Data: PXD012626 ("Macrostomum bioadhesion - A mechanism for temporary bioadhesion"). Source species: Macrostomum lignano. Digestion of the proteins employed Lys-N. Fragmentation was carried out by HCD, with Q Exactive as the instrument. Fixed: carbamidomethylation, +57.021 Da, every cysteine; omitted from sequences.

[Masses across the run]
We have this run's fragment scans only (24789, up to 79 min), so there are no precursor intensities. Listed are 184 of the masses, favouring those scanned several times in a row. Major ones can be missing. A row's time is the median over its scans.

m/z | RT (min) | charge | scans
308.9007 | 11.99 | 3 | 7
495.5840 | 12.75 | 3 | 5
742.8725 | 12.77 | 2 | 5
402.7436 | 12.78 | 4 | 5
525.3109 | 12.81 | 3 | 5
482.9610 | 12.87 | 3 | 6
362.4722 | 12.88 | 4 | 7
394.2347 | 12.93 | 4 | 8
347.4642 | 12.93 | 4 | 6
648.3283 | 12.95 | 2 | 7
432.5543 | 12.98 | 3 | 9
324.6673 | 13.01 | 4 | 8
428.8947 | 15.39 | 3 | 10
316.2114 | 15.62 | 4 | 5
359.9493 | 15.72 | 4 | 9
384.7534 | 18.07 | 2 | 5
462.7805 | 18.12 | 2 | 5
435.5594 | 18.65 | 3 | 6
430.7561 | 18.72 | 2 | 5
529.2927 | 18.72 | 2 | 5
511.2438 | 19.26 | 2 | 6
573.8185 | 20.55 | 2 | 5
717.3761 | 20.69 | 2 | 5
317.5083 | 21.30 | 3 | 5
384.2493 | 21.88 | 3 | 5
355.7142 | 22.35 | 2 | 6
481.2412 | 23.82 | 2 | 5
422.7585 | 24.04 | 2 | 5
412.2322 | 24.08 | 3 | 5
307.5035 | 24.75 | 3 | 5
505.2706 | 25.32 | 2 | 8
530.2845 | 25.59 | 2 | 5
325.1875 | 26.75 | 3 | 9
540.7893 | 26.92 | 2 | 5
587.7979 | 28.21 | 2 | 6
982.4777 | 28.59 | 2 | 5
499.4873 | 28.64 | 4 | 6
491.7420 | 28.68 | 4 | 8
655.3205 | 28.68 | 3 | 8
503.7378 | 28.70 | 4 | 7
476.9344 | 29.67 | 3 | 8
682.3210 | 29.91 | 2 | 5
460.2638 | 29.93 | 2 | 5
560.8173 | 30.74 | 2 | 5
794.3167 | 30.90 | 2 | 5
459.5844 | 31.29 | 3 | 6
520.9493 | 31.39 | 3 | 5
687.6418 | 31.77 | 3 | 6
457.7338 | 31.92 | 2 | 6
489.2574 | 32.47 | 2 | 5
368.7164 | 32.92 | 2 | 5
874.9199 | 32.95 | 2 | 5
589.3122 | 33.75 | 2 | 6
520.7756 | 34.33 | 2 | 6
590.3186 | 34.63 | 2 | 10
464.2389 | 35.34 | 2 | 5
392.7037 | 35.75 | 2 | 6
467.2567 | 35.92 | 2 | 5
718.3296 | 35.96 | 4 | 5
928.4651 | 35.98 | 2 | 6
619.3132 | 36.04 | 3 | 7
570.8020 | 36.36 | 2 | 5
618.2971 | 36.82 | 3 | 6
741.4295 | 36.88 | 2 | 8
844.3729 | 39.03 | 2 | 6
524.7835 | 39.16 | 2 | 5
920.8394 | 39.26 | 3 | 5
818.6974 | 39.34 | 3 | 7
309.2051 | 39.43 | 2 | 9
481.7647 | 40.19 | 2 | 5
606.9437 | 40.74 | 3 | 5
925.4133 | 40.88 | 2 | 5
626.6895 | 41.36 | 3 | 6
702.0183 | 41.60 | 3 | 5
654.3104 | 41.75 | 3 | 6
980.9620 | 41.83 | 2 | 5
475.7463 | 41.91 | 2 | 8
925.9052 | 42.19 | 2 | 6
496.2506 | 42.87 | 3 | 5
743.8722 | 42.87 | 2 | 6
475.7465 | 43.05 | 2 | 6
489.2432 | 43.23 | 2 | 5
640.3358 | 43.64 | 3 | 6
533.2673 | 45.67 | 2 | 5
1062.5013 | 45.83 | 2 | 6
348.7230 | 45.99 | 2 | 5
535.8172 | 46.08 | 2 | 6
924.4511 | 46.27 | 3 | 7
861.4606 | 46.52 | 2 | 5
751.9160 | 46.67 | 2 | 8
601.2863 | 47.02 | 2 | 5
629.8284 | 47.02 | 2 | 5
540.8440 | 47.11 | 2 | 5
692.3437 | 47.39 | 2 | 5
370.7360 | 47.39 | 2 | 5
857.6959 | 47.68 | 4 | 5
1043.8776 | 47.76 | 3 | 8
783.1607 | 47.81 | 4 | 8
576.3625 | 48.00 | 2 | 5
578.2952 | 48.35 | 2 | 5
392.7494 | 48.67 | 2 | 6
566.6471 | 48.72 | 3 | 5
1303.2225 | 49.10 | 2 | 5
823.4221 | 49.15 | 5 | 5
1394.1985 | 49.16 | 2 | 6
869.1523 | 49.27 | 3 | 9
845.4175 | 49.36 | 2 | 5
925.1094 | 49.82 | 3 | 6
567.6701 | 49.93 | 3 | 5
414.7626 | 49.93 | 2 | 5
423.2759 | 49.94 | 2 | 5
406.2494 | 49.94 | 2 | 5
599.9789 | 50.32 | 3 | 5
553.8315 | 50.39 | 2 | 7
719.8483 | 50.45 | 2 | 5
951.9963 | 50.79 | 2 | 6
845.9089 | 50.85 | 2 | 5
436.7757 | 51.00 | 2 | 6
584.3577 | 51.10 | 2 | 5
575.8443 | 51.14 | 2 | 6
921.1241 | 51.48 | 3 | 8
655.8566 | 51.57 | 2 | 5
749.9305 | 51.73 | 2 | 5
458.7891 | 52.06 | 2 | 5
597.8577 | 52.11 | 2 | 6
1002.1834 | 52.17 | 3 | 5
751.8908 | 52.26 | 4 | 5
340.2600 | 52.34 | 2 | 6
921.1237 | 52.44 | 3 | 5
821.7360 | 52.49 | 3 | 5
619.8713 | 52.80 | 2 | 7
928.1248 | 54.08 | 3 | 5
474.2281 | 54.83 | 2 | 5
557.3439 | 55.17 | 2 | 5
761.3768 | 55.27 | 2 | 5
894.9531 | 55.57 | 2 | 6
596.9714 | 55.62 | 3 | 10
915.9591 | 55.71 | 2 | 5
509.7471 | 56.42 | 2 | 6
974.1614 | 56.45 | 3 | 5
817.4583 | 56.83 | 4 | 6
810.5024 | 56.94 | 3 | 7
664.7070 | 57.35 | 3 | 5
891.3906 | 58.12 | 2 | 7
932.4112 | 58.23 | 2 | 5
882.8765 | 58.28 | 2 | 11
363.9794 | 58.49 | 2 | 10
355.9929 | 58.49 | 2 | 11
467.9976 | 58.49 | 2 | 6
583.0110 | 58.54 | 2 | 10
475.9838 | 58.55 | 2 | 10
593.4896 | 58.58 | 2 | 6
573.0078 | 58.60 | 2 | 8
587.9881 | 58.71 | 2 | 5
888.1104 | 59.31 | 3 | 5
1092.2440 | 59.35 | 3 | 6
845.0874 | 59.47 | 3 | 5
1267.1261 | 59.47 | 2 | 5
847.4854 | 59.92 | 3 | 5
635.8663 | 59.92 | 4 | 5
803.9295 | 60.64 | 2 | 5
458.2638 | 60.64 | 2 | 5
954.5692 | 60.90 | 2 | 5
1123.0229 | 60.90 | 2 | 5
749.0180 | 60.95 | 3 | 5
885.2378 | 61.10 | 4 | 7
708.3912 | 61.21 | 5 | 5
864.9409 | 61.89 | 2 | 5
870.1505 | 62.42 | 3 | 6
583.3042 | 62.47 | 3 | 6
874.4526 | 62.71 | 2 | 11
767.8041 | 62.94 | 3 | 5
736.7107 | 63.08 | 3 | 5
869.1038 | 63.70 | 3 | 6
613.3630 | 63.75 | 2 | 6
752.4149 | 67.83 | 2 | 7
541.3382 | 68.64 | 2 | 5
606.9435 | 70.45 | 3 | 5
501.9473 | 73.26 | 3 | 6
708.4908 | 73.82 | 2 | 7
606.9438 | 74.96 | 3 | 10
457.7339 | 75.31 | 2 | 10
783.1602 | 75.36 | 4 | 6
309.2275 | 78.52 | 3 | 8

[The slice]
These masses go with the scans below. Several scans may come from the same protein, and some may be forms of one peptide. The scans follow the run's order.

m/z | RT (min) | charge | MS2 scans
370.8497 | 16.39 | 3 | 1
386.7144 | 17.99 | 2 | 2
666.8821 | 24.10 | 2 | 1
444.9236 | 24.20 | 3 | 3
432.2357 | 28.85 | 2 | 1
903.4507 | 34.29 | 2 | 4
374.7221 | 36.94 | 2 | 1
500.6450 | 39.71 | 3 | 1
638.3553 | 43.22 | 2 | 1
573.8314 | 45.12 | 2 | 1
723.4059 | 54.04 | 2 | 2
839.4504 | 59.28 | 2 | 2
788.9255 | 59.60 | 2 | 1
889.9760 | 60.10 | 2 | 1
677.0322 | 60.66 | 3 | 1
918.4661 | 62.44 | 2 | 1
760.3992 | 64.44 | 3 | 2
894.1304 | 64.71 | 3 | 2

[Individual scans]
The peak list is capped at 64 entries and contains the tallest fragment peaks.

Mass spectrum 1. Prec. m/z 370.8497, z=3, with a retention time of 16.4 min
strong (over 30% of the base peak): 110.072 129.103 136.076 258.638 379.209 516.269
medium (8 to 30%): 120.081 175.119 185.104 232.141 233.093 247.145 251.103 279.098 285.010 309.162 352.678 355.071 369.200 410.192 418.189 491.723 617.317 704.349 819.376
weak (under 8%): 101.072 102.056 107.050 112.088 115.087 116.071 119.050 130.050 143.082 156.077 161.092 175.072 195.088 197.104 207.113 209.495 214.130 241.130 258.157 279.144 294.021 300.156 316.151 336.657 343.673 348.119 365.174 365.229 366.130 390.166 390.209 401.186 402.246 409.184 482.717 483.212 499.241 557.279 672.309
Proposed peptide: KYDSTHGRF
Est. probability: 99%
Annotated peaks: 136.076 (immonium Y), 110.072 (immonium H), 379.209 (y3), 516.269 (y4), 258.638 (y4^2), 704.349 (y6), 279.098 (internal YD), 819.376 (y7), 491.723 (y8^2), 251.103 (internal YD-CO), 410.192 (y7^2), 352.678 (y6^2), 120.081 (immonium F), 617.317 (y5), 309.162 (y5^2), 365.174 (precursor-NH3^3), 112.088 (immonium R-NH3), 390.166 (b3-NH3), 499.241 (y4-NH3), 401.186 (y7-H2O^2), 343.673 (y6-H2O^2), 483.212 (y8-NH3^2), 348.119 (internal YDS-H2O), 195.088 (internal HG), 214.130 (internal GR), 366.130 (internal YDS), 482.717 (y8-H2O^2), 300.156 (y5-H2O^2)

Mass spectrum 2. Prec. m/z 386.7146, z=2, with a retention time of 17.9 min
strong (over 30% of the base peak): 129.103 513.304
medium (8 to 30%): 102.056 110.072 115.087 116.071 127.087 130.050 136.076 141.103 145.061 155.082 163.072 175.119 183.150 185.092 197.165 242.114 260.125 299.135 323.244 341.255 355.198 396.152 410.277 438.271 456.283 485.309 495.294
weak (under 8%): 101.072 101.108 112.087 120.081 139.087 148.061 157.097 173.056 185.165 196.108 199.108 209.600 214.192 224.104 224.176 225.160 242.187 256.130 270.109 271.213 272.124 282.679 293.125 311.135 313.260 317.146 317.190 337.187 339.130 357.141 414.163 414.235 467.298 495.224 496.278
Proposed peptide: KIVDGPSG
Est. probability: 99%
Annotated peaks: 513.304 (b5), 242.114 (y3-H2O), 260.125 (y3), 341.255 (b3), 145.061 (y2-H2O), 485.309 (a5), 299.135 (y4-H2O), 163.072 (y2), 495.294 (b5-H2O), 456.283 (b4), 323.244 (b3-H2O), 438.271 (b4-H2O), 414.163 (y5-H2O), 242.187 (b2), 101.108 (a1), 224.176 (b2-H2O), 214.192 (a2), 313.260 (a3), 317.146 (y4), 357.141 (internal DGPS), 225.160 (b2-NH3), 270.109 (internal DGP), 496.278 (b5-NH3), 272.124 (internal VDG)

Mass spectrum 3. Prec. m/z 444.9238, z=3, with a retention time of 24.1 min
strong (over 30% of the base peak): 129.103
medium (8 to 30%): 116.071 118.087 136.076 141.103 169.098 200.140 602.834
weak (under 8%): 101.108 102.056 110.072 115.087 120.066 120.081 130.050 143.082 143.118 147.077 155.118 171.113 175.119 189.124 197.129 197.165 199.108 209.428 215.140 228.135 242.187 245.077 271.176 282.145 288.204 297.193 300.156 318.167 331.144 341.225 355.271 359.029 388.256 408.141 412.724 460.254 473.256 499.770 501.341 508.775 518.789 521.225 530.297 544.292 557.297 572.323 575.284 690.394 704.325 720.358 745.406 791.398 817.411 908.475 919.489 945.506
Proposed peptide: KPAKYDEIKAAV
Est. probability: 95%
Annotated peaks: 136.076 (immonium Y), 118.087 (y1), 602.834 (y11^2), 388.256 (y4), 189.124 (y2), 297.193 (b3), 102.056 (immonium E), 171.113 (y2-H2O), 101.108 (a1), 518.789 (y9^2), 908.475 (y8), 945.506 (b8), 501.341 (y5), 473.256 (b8^2), 745.406 (y7)

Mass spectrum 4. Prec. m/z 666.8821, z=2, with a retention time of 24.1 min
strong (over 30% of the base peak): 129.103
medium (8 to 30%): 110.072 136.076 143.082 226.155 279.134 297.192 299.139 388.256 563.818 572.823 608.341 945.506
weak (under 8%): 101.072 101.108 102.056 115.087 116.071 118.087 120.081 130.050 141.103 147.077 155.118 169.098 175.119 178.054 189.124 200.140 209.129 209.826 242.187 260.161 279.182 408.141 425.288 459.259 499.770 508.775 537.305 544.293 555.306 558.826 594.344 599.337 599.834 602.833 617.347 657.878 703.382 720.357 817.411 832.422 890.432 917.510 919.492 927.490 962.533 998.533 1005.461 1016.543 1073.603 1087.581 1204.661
Same neutral mass as scan 3, in a different charge state and at about the same time. Recurring here: scan 3's b3, b8, y1, y2, y4 and y11^2.
Proposed peptide: KPAKYDEIKAAV
Est. probability: 99%
Annotated peaks: 136.076 (immonium Y), 572.823 (b10^2), 945.506 (b8), 608.341 (b11^2), 143.082 (internal AA), 563.818 (b10-H2O^2), 297.192 (b3), 226.155 (b2), 388.256 (y4), 537.305 (b9^2), 279.182 (b3-H2O), 115.087 (internal AA-CO), 189.124 (y2), 602.833 (y11^2), 832.422 (b7), 200.140 (internal AK), 101.108 (a1), 118.087 (y1), 657.878 (precursor-H2O^2), 169.098 (internal PA), 927.490 (b8-H2O), 425.288 (b4), 102.056 (immonium E), 408.141 (internal YDE), 141.103 (internal PA-CO), 242.187 (internal IK), 209.129 (b2-NH3), 703.382 (b6), 599.834 (b11-NH3^2), 599.337 (b11-H2O^2), 1073.603 (b9), 917.510 (a8), 1204.661 (y11), 260.161 (y3)

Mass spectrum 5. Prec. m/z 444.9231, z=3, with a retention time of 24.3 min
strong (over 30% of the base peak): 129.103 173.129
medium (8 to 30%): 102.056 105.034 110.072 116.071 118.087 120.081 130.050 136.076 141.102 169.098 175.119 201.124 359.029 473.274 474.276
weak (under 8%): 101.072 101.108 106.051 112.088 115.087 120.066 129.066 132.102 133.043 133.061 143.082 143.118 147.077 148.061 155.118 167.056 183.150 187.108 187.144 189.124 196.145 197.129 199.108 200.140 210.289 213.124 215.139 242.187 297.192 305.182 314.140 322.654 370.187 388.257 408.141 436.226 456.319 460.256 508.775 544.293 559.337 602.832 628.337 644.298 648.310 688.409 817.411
Proposed peptide: KPAKYDEIKAAV
Est. probability: 45%
Runners-up: PAKYDEIKAAVK, 40%
Another sequence also explains some of the peaks.
Annotated peaks for the first candidate: 136.076 (immonium Y), 102.056 (immonium E), 118.087 (y1), 297.192 (b3), 189.124 (y2), 388.257 (y4), 602.832 (y11^2), 101.108 (a1)

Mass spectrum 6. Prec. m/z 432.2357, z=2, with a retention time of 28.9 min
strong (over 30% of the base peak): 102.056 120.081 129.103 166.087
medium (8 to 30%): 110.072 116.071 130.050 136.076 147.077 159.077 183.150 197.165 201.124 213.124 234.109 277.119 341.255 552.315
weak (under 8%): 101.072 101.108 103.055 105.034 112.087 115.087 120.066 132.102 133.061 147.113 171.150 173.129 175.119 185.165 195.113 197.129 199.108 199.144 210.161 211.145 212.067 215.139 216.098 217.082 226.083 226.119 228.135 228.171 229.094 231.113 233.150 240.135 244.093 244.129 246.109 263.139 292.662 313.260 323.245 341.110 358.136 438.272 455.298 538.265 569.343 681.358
Proposed peptide: KVINNEF
Est. probability: 99%
Annotated peaks: 120.081 (immonium F), 166.087 (y1), 102.056 (immonium E), 552.315 (b5-NH3), 341.255 (b3), 277.119 (y2-H2O), 438.272 (b4-NH3), 228.171 (b2), 323.245 (b3-H2O), 358.136 (internal NNE), 101.108 (a1), 569.343 (b5), 211.145 (b2-NH3), 455.298 (b4), 313.260 (a3), 210.161 (b2-H2O), 681.358 (b6-NH3)

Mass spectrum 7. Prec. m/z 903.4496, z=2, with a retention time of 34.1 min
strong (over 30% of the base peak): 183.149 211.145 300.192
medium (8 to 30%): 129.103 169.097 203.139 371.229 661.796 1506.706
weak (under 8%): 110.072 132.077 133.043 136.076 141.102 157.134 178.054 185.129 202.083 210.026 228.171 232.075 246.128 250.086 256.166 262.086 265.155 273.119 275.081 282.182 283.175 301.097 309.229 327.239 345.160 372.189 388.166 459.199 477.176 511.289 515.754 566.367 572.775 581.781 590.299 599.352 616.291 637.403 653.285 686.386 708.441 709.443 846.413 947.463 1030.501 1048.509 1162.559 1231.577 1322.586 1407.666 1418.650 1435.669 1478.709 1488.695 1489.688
Proposed peptide: KVVSNASCTTNCLAPLA
Est. probability: 99%
Annotated peaks: 300.192 (y3), 211.145 (b2-NH3), 203.139 (y2), 1506.706 (b14), 371.229 (y4), 661.796 (b12^2), 169.097 (internal AP), 282.182 (y3-H2O), 133.043 (immonium C(cam)), 327.239 (b3), 185.129 (y2-H2O), 599.352 (b6), 1435.669 (b13), 1489.688 (b14-NH3), 141.102 (internal AP-CO), 1162.559 (b11), 1322.586 (b12), 846.413 (b8), 1048.509 (b10), 947.463 (b9), 686.386 (b7), 1478.709 (a14), 345.160 (internal CLA), 275.081 (internal NC), 388.166 (internal NCL), 1488.695 (b14-H2O), 1407.666 (a13), 202.083 (internal SN), 273.119 (internal SNA), 262.086 (internal CT), 572.775 (b11-H2O^2), 477.176 (internal CTTN), 459.199 (internal NCLA), 515.754 (b10-H2O^2), 372.189 (internal VSNA), 653.285 (b12-NH3^2), 581.781 (b11^2), 228.171 (b2), 511.289 (b5-NH3), 1030.501 (b10-H2O), 309.229 (b3-H2O), 1418.650 (b13-NH3)

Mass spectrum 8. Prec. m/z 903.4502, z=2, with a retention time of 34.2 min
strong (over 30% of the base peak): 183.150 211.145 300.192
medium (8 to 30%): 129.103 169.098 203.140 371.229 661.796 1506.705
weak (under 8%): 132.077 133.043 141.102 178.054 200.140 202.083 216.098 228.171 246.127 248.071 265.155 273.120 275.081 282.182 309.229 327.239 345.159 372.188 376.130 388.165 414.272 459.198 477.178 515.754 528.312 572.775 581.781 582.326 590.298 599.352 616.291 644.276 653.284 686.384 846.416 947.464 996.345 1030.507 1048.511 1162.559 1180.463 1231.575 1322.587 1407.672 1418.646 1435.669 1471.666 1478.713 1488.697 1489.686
The same precursor as scan 7 and at about the same time. Shared peaks include that scan's b11^2, b12, b12^2, b13, b14, y2, y3 and y4.
Proposed peptide: KVVSNASCTTNCLAPLA
Est. probability: 99%
Annotated peaks: 300.192 (y3), 211.145 (b2-NH3), 203.140 (y2), 1506.705 (b14), 371.229 (y4), 661.796 (b12^2), 169.098 (internal AP), 282.182 (y3-H2O), 133.043 (immonium C(cam)), 327.239 (b3), 599.352 (b6), 1435.669 (b13), 141.102 (internal AP-CO), 1162.559 (b11), 1489.686 (b14-NH3), 1048.511 (b10), 1322.587 (b12), 846.416 (b8), 947.464 (b9), 345.159 (internal CLA), 686.384 (b7), 275.081 (internal NC), 388.165 (internal NCL), 515.754 (b10-H2O^2), 273.120 (internal SNA), 202.083 (internal SN), 1478.713 (a14), 1488.697 (b14-H2O), 228.171 (b2), 1407.672 (a13), 309.229 (b3-H2O), 372.188 (internal VSNA), 582.326 (b6-NH3), 653.284 (b12-NH3^2), 216.098 (internal TN), 581.781 (b11^2), 1418.646 (b13-NH3), 1030.507 (b10-H2O), 414.272 (b4), 477.178 (internal CTTN), 572.775 (b11-H2O^2), 248.071 (internal SC), 528.312 (b5), 376.130 (internal TNC)

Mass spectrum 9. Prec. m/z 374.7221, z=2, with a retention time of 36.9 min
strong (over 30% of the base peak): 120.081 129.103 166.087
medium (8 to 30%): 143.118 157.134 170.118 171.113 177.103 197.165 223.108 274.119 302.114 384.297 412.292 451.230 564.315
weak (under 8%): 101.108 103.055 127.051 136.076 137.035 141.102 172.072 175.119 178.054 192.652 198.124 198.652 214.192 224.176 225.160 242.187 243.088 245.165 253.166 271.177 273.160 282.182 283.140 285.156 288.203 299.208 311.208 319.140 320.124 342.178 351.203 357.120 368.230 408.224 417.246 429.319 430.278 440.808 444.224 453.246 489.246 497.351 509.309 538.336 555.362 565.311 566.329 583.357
Proposed peptide: KIGINGF
Est. probability: 99%
Annotated peaks: 120.081 (immonium F), 166.087 (y1), 223.108 (y2), 412.292 (b4), 384.297 (a4), 242.187 (b2), 320.124 (y3-NH3), 299.208 (b3), 224.176 (b2-H2O), 342.178 (internal GING), 285.156 (internal GIN), 583.357 (b6), 319.140 (y3-H2O), 214.192 (a2), 509.309 (b5-NH3), 566.329 (b6-NH3), 225.160 (b2-NH3), 101.108 (a1), 282.182 (b3-NH3), 555.362 (a6)

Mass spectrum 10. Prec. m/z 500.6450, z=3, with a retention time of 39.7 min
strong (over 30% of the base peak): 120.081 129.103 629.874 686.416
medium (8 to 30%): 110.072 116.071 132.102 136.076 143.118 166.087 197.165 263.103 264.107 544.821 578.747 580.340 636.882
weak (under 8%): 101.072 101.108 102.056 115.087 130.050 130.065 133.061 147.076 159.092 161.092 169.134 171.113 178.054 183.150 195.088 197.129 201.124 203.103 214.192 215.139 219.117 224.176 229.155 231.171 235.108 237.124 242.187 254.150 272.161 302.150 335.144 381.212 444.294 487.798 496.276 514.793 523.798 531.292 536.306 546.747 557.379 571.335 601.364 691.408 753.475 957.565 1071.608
Proposed peptide: KIGINGFGRIGRLV
Est. probability: 99%
Annotated peaks: 629.874 (y12^2), 686.416 (y13^2), 120.081 (immonium F), 143.118 (internal IG-CO), 544.821 (y10^2), 171.113 (internal IG), 601.364 (y11^2), 753.475 (y7-NH3), 557.379 (y5), 101.108 (a1), 1071.608 (y10-NH3), 957.565 (y9-NH3), 224.176 (b2-H2O), 444.294 (y4), 487.798 (y9^2), 231.171 (y2), 536.306 (y10-NH3^2), 242.187 (b2), 214.192 (a2)

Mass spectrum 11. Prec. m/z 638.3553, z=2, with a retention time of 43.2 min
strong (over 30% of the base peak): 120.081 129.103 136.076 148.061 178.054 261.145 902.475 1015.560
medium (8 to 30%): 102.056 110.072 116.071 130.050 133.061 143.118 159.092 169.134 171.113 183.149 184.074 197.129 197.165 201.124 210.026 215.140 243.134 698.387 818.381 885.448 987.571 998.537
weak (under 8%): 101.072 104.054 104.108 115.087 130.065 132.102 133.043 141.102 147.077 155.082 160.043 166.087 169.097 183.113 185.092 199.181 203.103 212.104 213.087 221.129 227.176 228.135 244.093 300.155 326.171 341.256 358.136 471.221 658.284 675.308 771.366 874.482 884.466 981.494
Proposed peptide: KVINNEFGILE
Est. probability: 99%
Annotated peaks: 261.145 (y2), 148.061 (y1), 120.081 (immonium F), 902.475 (b8), 1015.560 (b9), 130.050 (y1-H2O), 102.056 (immonium E), 243.134 (y2-H2O), 698.387 (b6), 885.448 (b8-NH3), 987.571 (a9), 143.118 (internal GI-CO), 998.537 (b9-NH3), 171.113 (internal GI), 341.256 (b3), 358.136 (internal NNE), 227.176 (internal IL), 199.181 (internal IL-CO), 244.093 (internal NE), 884.466 (b8-H2O), 228.135 (internal IN), 874.482 (a8), 471.221 (internal INNE)

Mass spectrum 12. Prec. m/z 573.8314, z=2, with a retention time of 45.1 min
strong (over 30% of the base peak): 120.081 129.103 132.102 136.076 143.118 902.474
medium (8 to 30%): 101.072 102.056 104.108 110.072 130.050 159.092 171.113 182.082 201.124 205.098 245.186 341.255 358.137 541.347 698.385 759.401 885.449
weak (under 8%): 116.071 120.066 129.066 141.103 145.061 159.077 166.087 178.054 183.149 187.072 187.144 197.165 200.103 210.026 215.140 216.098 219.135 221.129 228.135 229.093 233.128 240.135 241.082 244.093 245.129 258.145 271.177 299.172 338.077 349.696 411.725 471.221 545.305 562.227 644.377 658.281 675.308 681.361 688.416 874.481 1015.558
Relative to scan 11, the neutral mass is about 129.05 Da lighter. Shared peaks include that scan's b3, b6, b8 and b9. Shifted by that mass: scan 11's y2 to 132.102 (y1 here).
Proposed peptide: KVINNEFGIL
Est. probability: 80%
Annotated peaks: 120.081 (immonium F), 132.102 (y1), 902.474 (b8), 102.056 (immonium E), 698.385 (b6), 885.449 (b8-NH3), 245.186 (y2), 358.137 (internal NNE), 341.255 (b3), 874.481 (a8), 471.221 (internal INNE), 349.696 (b6^2), 681.361 (b6-NH3), 1015.558 (b9)

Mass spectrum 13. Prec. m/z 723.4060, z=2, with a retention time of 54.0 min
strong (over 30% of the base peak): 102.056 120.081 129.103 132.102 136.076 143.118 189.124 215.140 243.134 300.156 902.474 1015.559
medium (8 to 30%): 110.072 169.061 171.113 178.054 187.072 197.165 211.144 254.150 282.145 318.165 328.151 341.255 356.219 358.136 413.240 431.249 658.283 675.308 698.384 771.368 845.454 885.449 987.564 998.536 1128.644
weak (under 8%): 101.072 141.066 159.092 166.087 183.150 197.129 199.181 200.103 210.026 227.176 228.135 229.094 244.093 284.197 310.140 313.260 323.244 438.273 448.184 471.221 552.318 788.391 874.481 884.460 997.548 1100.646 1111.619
Compared with scan 11, this peptide measures about 170.10 Da heavier. Recurring here: that scan's b3, b6, b8 and b9. Shifted by that mass: scan 11's y1 to 318.165 (y3 here), y2 to 431.249 (y4 here).
Proposed peptide: KVINNEFGILEGL
Est. probability: 99%
Annotated peaks: 132.102 (y1), 243.134 (internal LE), 1015.559 (b9), 189.124 (y2), 902.474 (b8), 300.156 (y3-H2O), 215.140 (internal LE-CO), 120.081 (immonium F), 102.056 (immonium E), 1128.644 (b10), 987.564 (a9), 998.536 (b9-NH3), 318.165 (y3), 169.061 (internal EG-H2O), 698.384 (b6), 187.072 (internal EG), 171.113 (y2-H2O), 885.449 (b8-NH3), 341.255 (b3), 413.240 (y4-H2O), 358.136 (internal NNE), 431.249 (y4), 845.454 (b7), 356.219 (internal ILE), 211.144 (b2-NH3), 229.094 (internal NN), 997.548 (b9-H2O), 199.181 (internal IL-CO), 227.176 (internal IL), 471.221 (internal INNE), 323.244 (b3-H2O), 552.318 (b5-NH3), 244.093 (internal NE), 228.135 (internal IN), 884.460 (b8-H2O), 284.197 (internal GIL), 1111.619 (b10-NH3), 874.481 (a8), 438.273 (b4-NH3), 313.260 (a3), 1100.646 (a10), 448.184 (internal NEFG)

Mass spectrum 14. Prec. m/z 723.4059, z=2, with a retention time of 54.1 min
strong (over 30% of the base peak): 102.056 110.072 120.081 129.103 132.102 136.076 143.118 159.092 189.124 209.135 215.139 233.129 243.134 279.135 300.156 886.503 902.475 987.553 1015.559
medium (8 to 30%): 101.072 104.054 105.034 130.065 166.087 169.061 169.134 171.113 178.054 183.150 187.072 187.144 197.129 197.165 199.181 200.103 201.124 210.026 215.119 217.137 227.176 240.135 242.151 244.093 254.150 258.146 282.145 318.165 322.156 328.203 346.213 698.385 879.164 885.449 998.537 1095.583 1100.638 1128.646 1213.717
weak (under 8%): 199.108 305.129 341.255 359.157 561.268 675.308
Same precursor as scan 13 and at about the same time. Shared peaks include scan 13's b3, b6, b8, b9, b10, y1, y2 and y3.
Proposed peptide: KVINNEFGILEGL
Est. probability: 99%
Annotated peaks: 120.081 (immonium F), 1015.559 (b9), 132.102 (y1), 189.124 (y2), 902.475 (b8), 300.156 (y3-H2O), 102.056 (immonium E), 998.537 (b9-NH3), 171.113 (y2-H2O), 1128.646 (b10), 698.385 (b6), 318.165 (y3), 885.449 (b8-NH3), 341.255 (b3)

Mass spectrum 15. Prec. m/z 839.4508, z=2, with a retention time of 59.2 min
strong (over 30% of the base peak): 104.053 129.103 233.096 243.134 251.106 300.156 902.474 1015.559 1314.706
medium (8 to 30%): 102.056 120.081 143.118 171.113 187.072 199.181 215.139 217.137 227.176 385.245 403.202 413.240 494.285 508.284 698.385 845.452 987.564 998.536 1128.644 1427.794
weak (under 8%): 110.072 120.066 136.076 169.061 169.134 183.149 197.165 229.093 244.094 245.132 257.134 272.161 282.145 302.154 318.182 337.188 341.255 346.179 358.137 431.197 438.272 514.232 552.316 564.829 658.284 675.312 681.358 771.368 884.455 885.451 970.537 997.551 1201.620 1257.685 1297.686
Compared with scan 13, this peptide measures about 232.09 Da heavier. Recurring here: that scan's b3, b6, b7, b8, b9 and b10.
Proposed peptide: KVINNEFGILEGLMT
Est. probability: 99%
Annotated peaks: 104.053 (immonium M), 1015.559 (b9), 251.106 (y2), 300.156 (internal LEG), 233.096 (y2-H2O), 1314.706 (b12), 902.474 (b8), 243.134 (internal LE), 120.081 (immonium F), 1128.644 (b10), 403.202 (y4-H2O), 143.118 (internal GI-CO), 102.056 (y1-H2O), 187.072 (internal EG), 199.181 (internal IL-CO), 227.176 (internal IL), 998.536 (b9-NH3), 217.137 (internal LM-CO), 413.240 (internal GILE), 215.139 (internal LE-CO), 508.284 (b9^2), 845.452 (b7), 1427.794 (b13), 987.564 (a9), 171.113 (internal GI), 698.385 (b6), 341.255 (b3), 1297.686 (b12-NH3), 358.137 (internal NNE), 346.179 (y3-H2O), 229.093 (internal NN), 245.132 (internal LM), 1257.685 (b11), 120.066 (y1), 302.154 (internal GLM), 997.551 (b9-H2O), 169.061 (internal EG-H2O), 885.451 (b8-NH3), 438.272 (b4-NH3), 282.145 (internal LEG-H2O), 318.182 (internal FGI), 681.358 (b6-NH3), 564.829 (b10^2), 431.197 (internal EGLM), 552.316 (b5-NH3), 244.094 (internal NE)

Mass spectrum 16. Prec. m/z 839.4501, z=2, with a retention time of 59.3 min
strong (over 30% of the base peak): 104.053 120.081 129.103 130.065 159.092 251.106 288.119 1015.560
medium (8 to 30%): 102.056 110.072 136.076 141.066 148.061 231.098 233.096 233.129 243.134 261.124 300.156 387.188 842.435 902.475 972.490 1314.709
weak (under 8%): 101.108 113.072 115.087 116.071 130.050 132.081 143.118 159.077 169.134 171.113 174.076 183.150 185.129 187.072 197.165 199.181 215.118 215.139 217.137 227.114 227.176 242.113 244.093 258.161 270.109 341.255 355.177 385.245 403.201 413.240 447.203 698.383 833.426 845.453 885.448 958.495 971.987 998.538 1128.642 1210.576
Same precursor as scan 15 and at about the same time. The peaks in common include scan 15's b3, b6, b7, b8, b9, b10, b12 and y2.
Proposed peptide: KVINNEFGILEGLMT
Est. probability: 99%
Annotated peaks: 104.053 (immonium M), 1015.560 (b9), 120.081 (immonium F), 251.106 (y2), 300.156 (internal LEG), 902.475 (b8), 233.096 (y2-H2O), 1314.709 (b12), 102.056 (y1-H2O), 1128.642 (b10), 403.201 (y4-H2O), 341.255 (b3), 845.453 (b7), 998.538 (b9-NH3), 413.240 (internal GILE), 698.383 (b6), 885.448 (b8-NH3), 101.108 (a1)

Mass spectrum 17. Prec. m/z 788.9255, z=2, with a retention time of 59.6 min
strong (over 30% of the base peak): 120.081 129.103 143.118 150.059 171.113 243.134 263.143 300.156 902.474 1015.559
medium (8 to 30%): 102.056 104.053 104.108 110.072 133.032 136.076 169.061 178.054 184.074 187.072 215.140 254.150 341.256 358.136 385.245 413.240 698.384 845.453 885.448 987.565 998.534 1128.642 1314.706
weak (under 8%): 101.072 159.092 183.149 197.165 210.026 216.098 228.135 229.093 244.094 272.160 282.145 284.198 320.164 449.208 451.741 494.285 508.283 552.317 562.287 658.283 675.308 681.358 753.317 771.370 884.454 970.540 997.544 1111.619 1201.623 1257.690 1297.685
Relative to scan 16, the neutral mass is about 101.05 Da lighter. Shared peaks include scan 16's b3, b6, b7, b8, b9, b10 and b12. Moved by the same mass: scan 16's y2 to 150.059 (y1 here).
Proposed peptide: KVINNEFGILEGLM
Est. probability: 99%
Annotated peaks: 1015.559 (b9), 150.059 (y1), 300.156 (internal LEG), 902.474 (b8), 143.118 (internal GI-CO), 243.134 (internal LE), 120.081 (immonium F), 263.143 (y2), 171.113 (internal GI), 187.072 (internal EG), 1314.706 (b12), 1128.642 (b10), 102.056 (immonium E), 104.053 (immonium M), 215.140 (internal LE-CO), 987.565 (a9), 413.240 (internal GILE), 998.534 (b9-NH3), 698.384 (b6), 341.256 (b3), 885.448 (b8-NH3), 845.453 (b7), 169.061 (internal EG-H2O), 358.136 (internal NNE), 997.544 (b9-H2O), 1257.690 (b11), 320.164 (y3), 1297.685 (b12-NH3), 449.208 (y4), 508.283 (b9^2), 282.145 (internal LEG-H2O), 451.741 (b8^2), 552.317 (b5-NH3), 681.358 (b6-NH3), 244.094 (internal NE), 229.093 (internal NN), 228.135 (internal IN), 1111.619 (b10-NH3), 284.198 (internal GIL), 216.098 (internal NE-CO), 562.287 (y5)

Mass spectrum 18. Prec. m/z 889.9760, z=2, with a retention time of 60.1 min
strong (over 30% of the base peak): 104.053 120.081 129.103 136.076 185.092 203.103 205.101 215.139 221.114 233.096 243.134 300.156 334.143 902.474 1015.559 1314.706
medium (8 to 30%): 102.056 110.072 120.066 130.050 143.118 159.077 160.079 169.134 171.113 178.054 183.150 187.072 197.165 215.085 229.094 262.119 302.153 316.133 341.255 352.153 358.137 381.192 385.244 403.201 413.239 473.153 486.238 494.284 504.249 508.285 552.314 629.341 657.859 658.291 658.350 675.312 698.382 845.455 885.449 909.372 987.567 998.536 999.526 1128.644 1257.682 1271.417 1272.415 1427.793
Against scan 15, the neutral mass is about 101.05 Da heavier. Recurring here: scan 15's b8, b9, b9^2, b10, b11, b12, b13 and y1. Shifted by that mass: that scan's y2 to 352.153 (y3 here).
Proposed peptide: KVINNEFGILEGLMTT
Est. probability: 99%
Annotated peaks: 1015.559 (b9), 300.156 (internal LEG), 221.114 (y2), 120.081 (immonium F), 233.096 (internal MT), 104.053 (immonium M), 1314.706 (b12), 203.103 (y2-H2O), 215.139 (internal LE-CO), 902.474 (b8), 334.143 (y3-H2O), 243.134 (internal LE), 205.101 (internal MT-CO), 1128.644 (b10), 143.118 (internal GI-CO), 120.066 (y1), 1427.793 (b13), 187.072 (internal EG), 102.056 (y1-H2O), 403.201 (internal GLMT), 998.536 (b9-NH3), 352.153 (y3), 698.382 (b6), 341.255 (b3), 171.113 (internal GI), 987.567 (a9), 413.239 (internal GILE), 508.285 (b9^2), 358.137 (internal NNE), 504.249 (y5-H2O), 1257.682 (b11), 845.455 (b7), 657.859 (b12^2), 885.449 (b8-NH3), 159.077 (internal EG-CO), 229.094 (internal NN), 215.085 (internal MT-H2O), 302.153 (internal GLM), 629.341 (b11^2), 552.314 (b5-NH3)

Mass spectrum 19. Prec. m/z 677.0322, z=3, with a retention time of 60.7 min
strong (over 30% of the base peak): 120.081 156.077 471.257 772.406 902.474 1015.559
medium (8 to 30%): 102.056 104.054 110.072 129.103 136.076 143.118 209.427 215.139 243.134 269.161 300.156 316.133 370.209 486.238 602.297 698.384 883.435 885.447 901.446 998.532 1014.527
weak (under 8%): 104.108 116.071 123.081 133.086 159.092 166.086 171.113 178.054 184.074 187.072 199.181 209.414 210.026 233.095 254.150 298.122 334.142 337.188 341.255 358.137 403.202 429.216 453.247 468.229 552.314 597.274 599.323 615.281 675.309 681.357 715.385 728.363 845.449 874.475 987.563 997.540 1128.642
Relative to scan 18, this peptide measures about 250.14 Da heavier. Recurring here: that scan's b3, b6, b7, b8, b9 and b10. Moved by the same mass: scan 18's y1 to 370.209 (y3 here), y2 to 471.257 (y4 here), y3 to 602.297 (y5 here).
Proposed peptide: KVINNEFGILEGLMTTIH
Est. probability: 99%
Annotated peaks: 156.077 (y1), 902.474 (b8), 1015.559 (b9), 120.081 (immonium F), 772.406 (y7), 471.257 (y4), 110.072 (immonium H), 269.161 (y2), 602.297 (y5), 370.209 (y3), 243.134 (internal LE), 300.156 (internal LEG), 215.139 (internal TI), 102.056 (immonium E), 901.446 (y8), 698.384 (b6), 143.118 (internal GI-CO), 885.447 (b8-NH3), 1014.527 (y9), 998.532 (b9-NH3), 104.054 (immonium M), 883.435 (y8-H2O), 987.563 (a9), 1128.642 (b10), 341.255 (b3), 358.137 (internal NNE), 187.072 (internal EG), 715.385 (y6), 171.113 (internal GI), 874.475 (a8), 681.357 (b6-NH3), 997.540 (b9-H2O), 403.202 (internal GLMT), 845.449 (b7), 233.095 (internal MT), 453.247 (y4-H2O), 552.314 (b5-NH3), 334.142 (internal EFG)

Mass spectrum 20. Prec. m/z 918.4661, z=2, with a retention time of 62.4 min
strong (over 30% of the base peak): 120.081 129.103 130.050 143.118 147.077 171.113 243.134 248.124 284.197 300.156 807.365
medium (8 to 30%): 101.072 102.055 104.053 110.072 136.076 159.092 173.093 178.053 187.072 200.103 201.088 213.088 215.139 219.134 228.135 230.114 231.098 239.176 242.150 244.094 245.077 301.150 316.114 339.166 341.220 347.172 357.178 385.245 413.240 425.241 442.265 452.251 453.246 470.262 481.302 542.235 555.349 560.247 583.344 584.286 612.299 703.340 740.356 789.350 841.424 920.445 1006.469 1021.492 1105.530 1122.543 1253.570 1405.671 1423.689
Proposed peptide: GILEGLMTTIHSYTATQ
Est. probability: 99%
Annotated peaks: 147.077 (y1), 248.124 (y2), 143.118 (a2), 171.113 (b2), 130.050 (y1-NH3), 284.197 (b3), 300.156 (internal LEG), 243.134 (internal LE), 807.365 (y7), 136.076 (immonium Y), 110.072 (immonium H), 215.139 (internal TI), 1423.689 (y13), 470.262 (b5), 1122.543 (y10), 385.245 (a4), 442.265 (a5), 230.114 (y2-H2O), 101.072 (immonium Q), 102.055 (immonium E), 555.349 (a6), 413.240 (b4), 187.072 (internal EG), 231.098 (y2-NH3), 173.093 (internal TA), 301.150 (y3-H2O), 789.350 (y7-H2O), 1021.492 (y9), 453.246 (internal TTIH), 583.344 (b6), 452.251 (b5-H2O), 104.053 (immonium M), 1405.671 (y13-H2O), 920.445 (y8), 703.340 (y13-H2O^2)

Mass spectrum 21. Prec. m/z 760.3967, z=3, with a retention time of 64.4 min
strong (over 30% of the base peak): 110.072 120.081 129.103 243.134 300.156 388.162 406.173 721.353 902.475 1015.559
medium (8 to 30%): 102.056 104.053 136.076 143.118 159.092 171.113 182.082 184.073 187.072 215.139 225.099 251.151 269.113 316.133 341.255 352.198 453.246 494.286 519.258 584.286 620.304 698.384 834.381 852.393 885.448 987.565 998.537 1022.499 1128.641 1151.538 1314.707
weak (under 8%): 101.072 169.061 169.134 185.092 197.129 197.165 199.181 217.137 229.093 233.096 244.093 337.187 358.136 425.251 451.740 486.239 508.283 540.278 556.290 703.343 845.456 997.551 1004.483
Against scan 19, the neutral mass is about 250.09 Da heavier. Shared peaks include that scan's b3, b6, b7, b8, b9 and b10. Moved by the same mass: scan 19's y1 to 406.173 (y3 here), y2 to 519.258 (y4 here), y3 to 620.304 (y5 here), y4 to 721.353 (y6 here), y5 to 852.393 (y7 here).
Proposed peptide: KVINNEFGILEGLMTTIHSY
Est. probability: 99%
Annotated peaks: 406.173 (y3), 110.072 (immonium H), 1015.559 (b9), 120.081 (immonium F), 902.475 (b8), 721.353 (y6), 388.162 (y3-H2O), 243.134 (internal LE), 300.156 (internal LEG), 225.099 (internal HS), 852.393 (y7), 102.056 (immonium E), 136.076 (immonium Y), 1022.499 (y9), 215.139 (internal TI), 620.304 (y5), 104.053 (immonium M), 143.118 (internal GI-CO), 251.151 (internal IH), 269.113 (y2), 519.258 (y4), 1314.707 (b12), 698.384 (b6), 352.198 (internal TIH), 1151.538 (y10), 453.246 (internal TTIH), 998.537 (b9-NH3), 187.072 (internal EG), 885.448 (b8-NH3), 1128.641 (b10), 834.381 (y7-H2O), 341.255 (b3), 182.082 (y1), 987.565 (a9), 171.113 (internal GI), 244.093 (internal NE), 703.343 (y6-H2O), 358.136 (internal NNE), 229.093 (internal NN), 845.456 (b7), 508.283 (b9^2), 1004.483 (y9-H2O), 233.096 (internal MT), 197.129 (internal TI-H2O), 169.061 (internal EG-H2O), 997.551 (b9-H2O), 451.740 (b8^2)

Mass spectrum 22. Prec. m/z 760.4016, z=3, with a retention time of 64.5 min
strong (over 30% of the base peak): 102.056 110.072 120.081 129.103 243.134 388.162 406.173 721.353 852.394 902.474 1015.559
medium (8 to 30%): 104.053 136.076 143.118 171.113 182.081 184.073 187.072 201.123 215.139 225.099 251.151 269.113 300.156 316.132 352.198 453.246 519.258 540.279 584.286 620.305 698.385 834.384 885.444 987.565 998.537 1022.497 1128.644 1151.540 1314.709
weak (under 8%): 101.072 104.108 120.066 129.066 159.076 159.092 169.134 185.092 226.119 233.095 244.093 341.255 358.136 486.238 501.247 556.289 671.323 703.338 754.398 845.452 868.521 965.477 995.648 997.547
Same precursor as scan 21 and at about the same time. Shared peaks include scan 21's y2, y3, y4, y5, y6, y7, y9 and y10.
Proposed peptide: KVINNEFGILEGLMTTIHSY
Est. probability: 99%
Annotated peaks: 406.173 (y3), 1015.559 (b9), 120.081 (immonium F), 110.072 (immonium H), 902.474 (b8), 721.353 (y6), 388.162 (y3-H2O), 243.134 (internal LE), 102.056 (immonium E), 852.394 (y7), 136.076 (immonium Y), 300.156 (internal LEG), 225.099 (internal HS), 620.305 (y5), 251.151 (internal IH), 215.139 (internal TI), 1022.497 (y9), 143.118 (internal GI-CO), 104.053 (immonium M), 453.246 (internal TTIH), 698.385 (b6), 1314.709 (b12), 1128.644 (b10), 519.258 (y4), 998.537 (b9-NH3), 187.072 (internal EG), 987.565 (a9), 171.113 (internal GI), 352.198 (internal TIH), 885.444 (b8-NH3), 269.113 (y2), 1151.540 (y10), 834.384 (y7-H2O), 182.081 (y1), 501.247 (y4-H2O), 244.093 (internal NE), 754.398 (precursor-H2O^3), 341.255 (b3), 159.076 (internal EG-CO), 997.547 (b9-H2O), 703.338 (y6-H2O), 358.136 (internal NNE), 845.452 (b7), 965.477 (y8), 233.095 (internal MT)

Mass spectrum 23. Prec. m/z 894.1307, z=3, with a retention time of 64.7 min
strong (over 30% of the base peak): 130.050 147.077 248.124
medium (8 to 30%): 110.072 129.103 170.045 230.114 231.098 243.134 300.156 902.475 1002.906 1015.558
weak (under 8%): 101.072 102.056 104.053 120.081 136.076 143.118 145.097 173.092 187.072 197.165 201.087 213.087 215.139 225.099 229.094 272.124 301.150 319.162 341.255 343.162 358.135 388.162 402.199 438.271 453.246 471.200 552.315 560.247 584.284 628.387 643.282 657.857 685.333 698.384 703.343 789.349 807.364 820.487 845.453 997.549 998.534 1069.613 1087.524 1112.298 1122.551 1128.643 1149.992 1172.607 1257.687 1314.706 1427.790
Against scan 22, the neutral mass is about 401.19 Da heavier. Shared peaks include that scan's b3, b6, b7, b8, b9, b10 and b12. Moved by the same mass: that scan's y3 to 807.364 (y7 here), y6 to 1122.551 (y10 here).
Proposed peptide: KVINNEFGILEGLMTTIHSYTATQ
Est. probability: 99%
Annotated peaks: 147.077 (y1), 248.124 (y2), 130.050 (y1-NH3), 1015.558 (b9), 110.072 (immonium H), 902.475 (b8), 300.156 (internal LEG), 230.114 (y2-H2O), 231.098 (y2-NH3), 243.134 (internal LE), 120.081 (immonium F), 1314.706 (b12), 225.099 (internal HS), 301.150 (y3-H2O), 173.092 (internal TA), 102.056 (immonium E), 341.255 (b3), 101.072 (immonium Q), 1128.643 (b10), 104.053 (immonium M), 807.364 (y7), 698.384 (b6), 657.857 (b12^2), 402.199 (y4-H2O), 1122.551 (y10), 319.162 (y3), 845.453 (b7), 358.135 (internal NNE), 998.534 (b9-NH3), 789.349 (y7-H2O), 187.072 (internal EG), 453.246 (internal TTIH), 229.094 (internal NN), 1257.687 (b11), 1172.607 (b21-H2O^2), 145.097 (internal TA-CO), 552.315 (b5-NH3), 215.139 (internal TI), 136.076 (immonium Y), 997.549 (b9-H2O), 703.343 (y13-H2O^2), 438.271 (b4-NH3), 1427.790 (b13), 388.162 (internal HSY)

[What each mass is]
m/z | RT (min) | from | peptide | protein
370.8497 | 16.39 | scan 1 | KYDSTHGRF | Uncharacterized protein (A0A267F303)
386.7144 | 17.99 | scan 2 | KIVDGPSG | Uncharacterized protein (A0A267F303)
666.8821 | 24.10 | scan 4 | KPAKYDEIKAAV | a variant or close relative of Uncharacterized protein (A0A267F303)
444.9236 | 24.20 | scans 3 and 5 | KPAKYDEIKAAV | a variant or close relative of Uncharacterized protein (A0A267F303)
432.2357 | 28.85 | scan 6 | KVINNEF | Uncharacterized protein (A0A267F303)
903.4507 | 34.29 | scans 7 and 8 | KVVSNASCTTNCLAPLA | Uncharacterized protein (A0A267F303)
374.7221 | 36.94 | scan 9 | KIGINGF | Uncharacterized protein (A0A267F303)
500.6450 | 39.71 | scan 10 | KIGINGFGRIGRLV | Uncharacterized protein (A0A267F303)
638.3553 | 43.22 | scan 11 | KVINNEFGILE | Uncharacterized protein (A0A267F303)
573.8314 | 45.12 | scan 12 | KVINNEFGIL (uncertain) | Uncharacterized protein (A0A267F303), if the peptide is right
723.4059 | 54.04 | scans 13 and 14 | KVINNEFGILEGL | Uncharacterized protein (A0A267F303)
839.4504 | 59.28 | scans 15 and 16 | KVINNEFGILEGLMT | Uncharacterized protein (A0A267F303)
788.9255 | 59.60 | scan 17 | KVINNEFGILEGLM | Uncharacterized protein (A0A267F303)
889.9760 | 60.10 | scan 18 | KVINNEFGILEGLMTT | Uncharacterized protein (A0A267F303)
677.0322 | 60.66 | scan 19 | KVINNEFGILEGLMTTIH | Uncharacterized protein (A0A267F303)
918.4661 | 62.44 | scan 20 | GILEGLMTTIHSYTATQ | Uncharacterized protein (A0A267F303)
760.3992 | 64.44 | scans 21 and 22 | KVINNEFGILEGLMTTIHSY | Uncharacterized protein (A0A267F303)
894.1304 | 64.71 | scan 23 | KVINNEFGILEGLMTTIHSYTATQ | Uncharacterized protein (A0A267F303)

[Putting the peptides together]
- Scans 1, 2, 3, 4, 6, 7, 8, 9, 10, 11, 13, 14, 15, 16, 17, 18, 19, 20, 21, 22 and 23: 16 peptides of Uncharacterized protein (BOX15_Mlig029440g2, A0A267F303) or of its close relatives. Scans 5 and 12 may belong here too.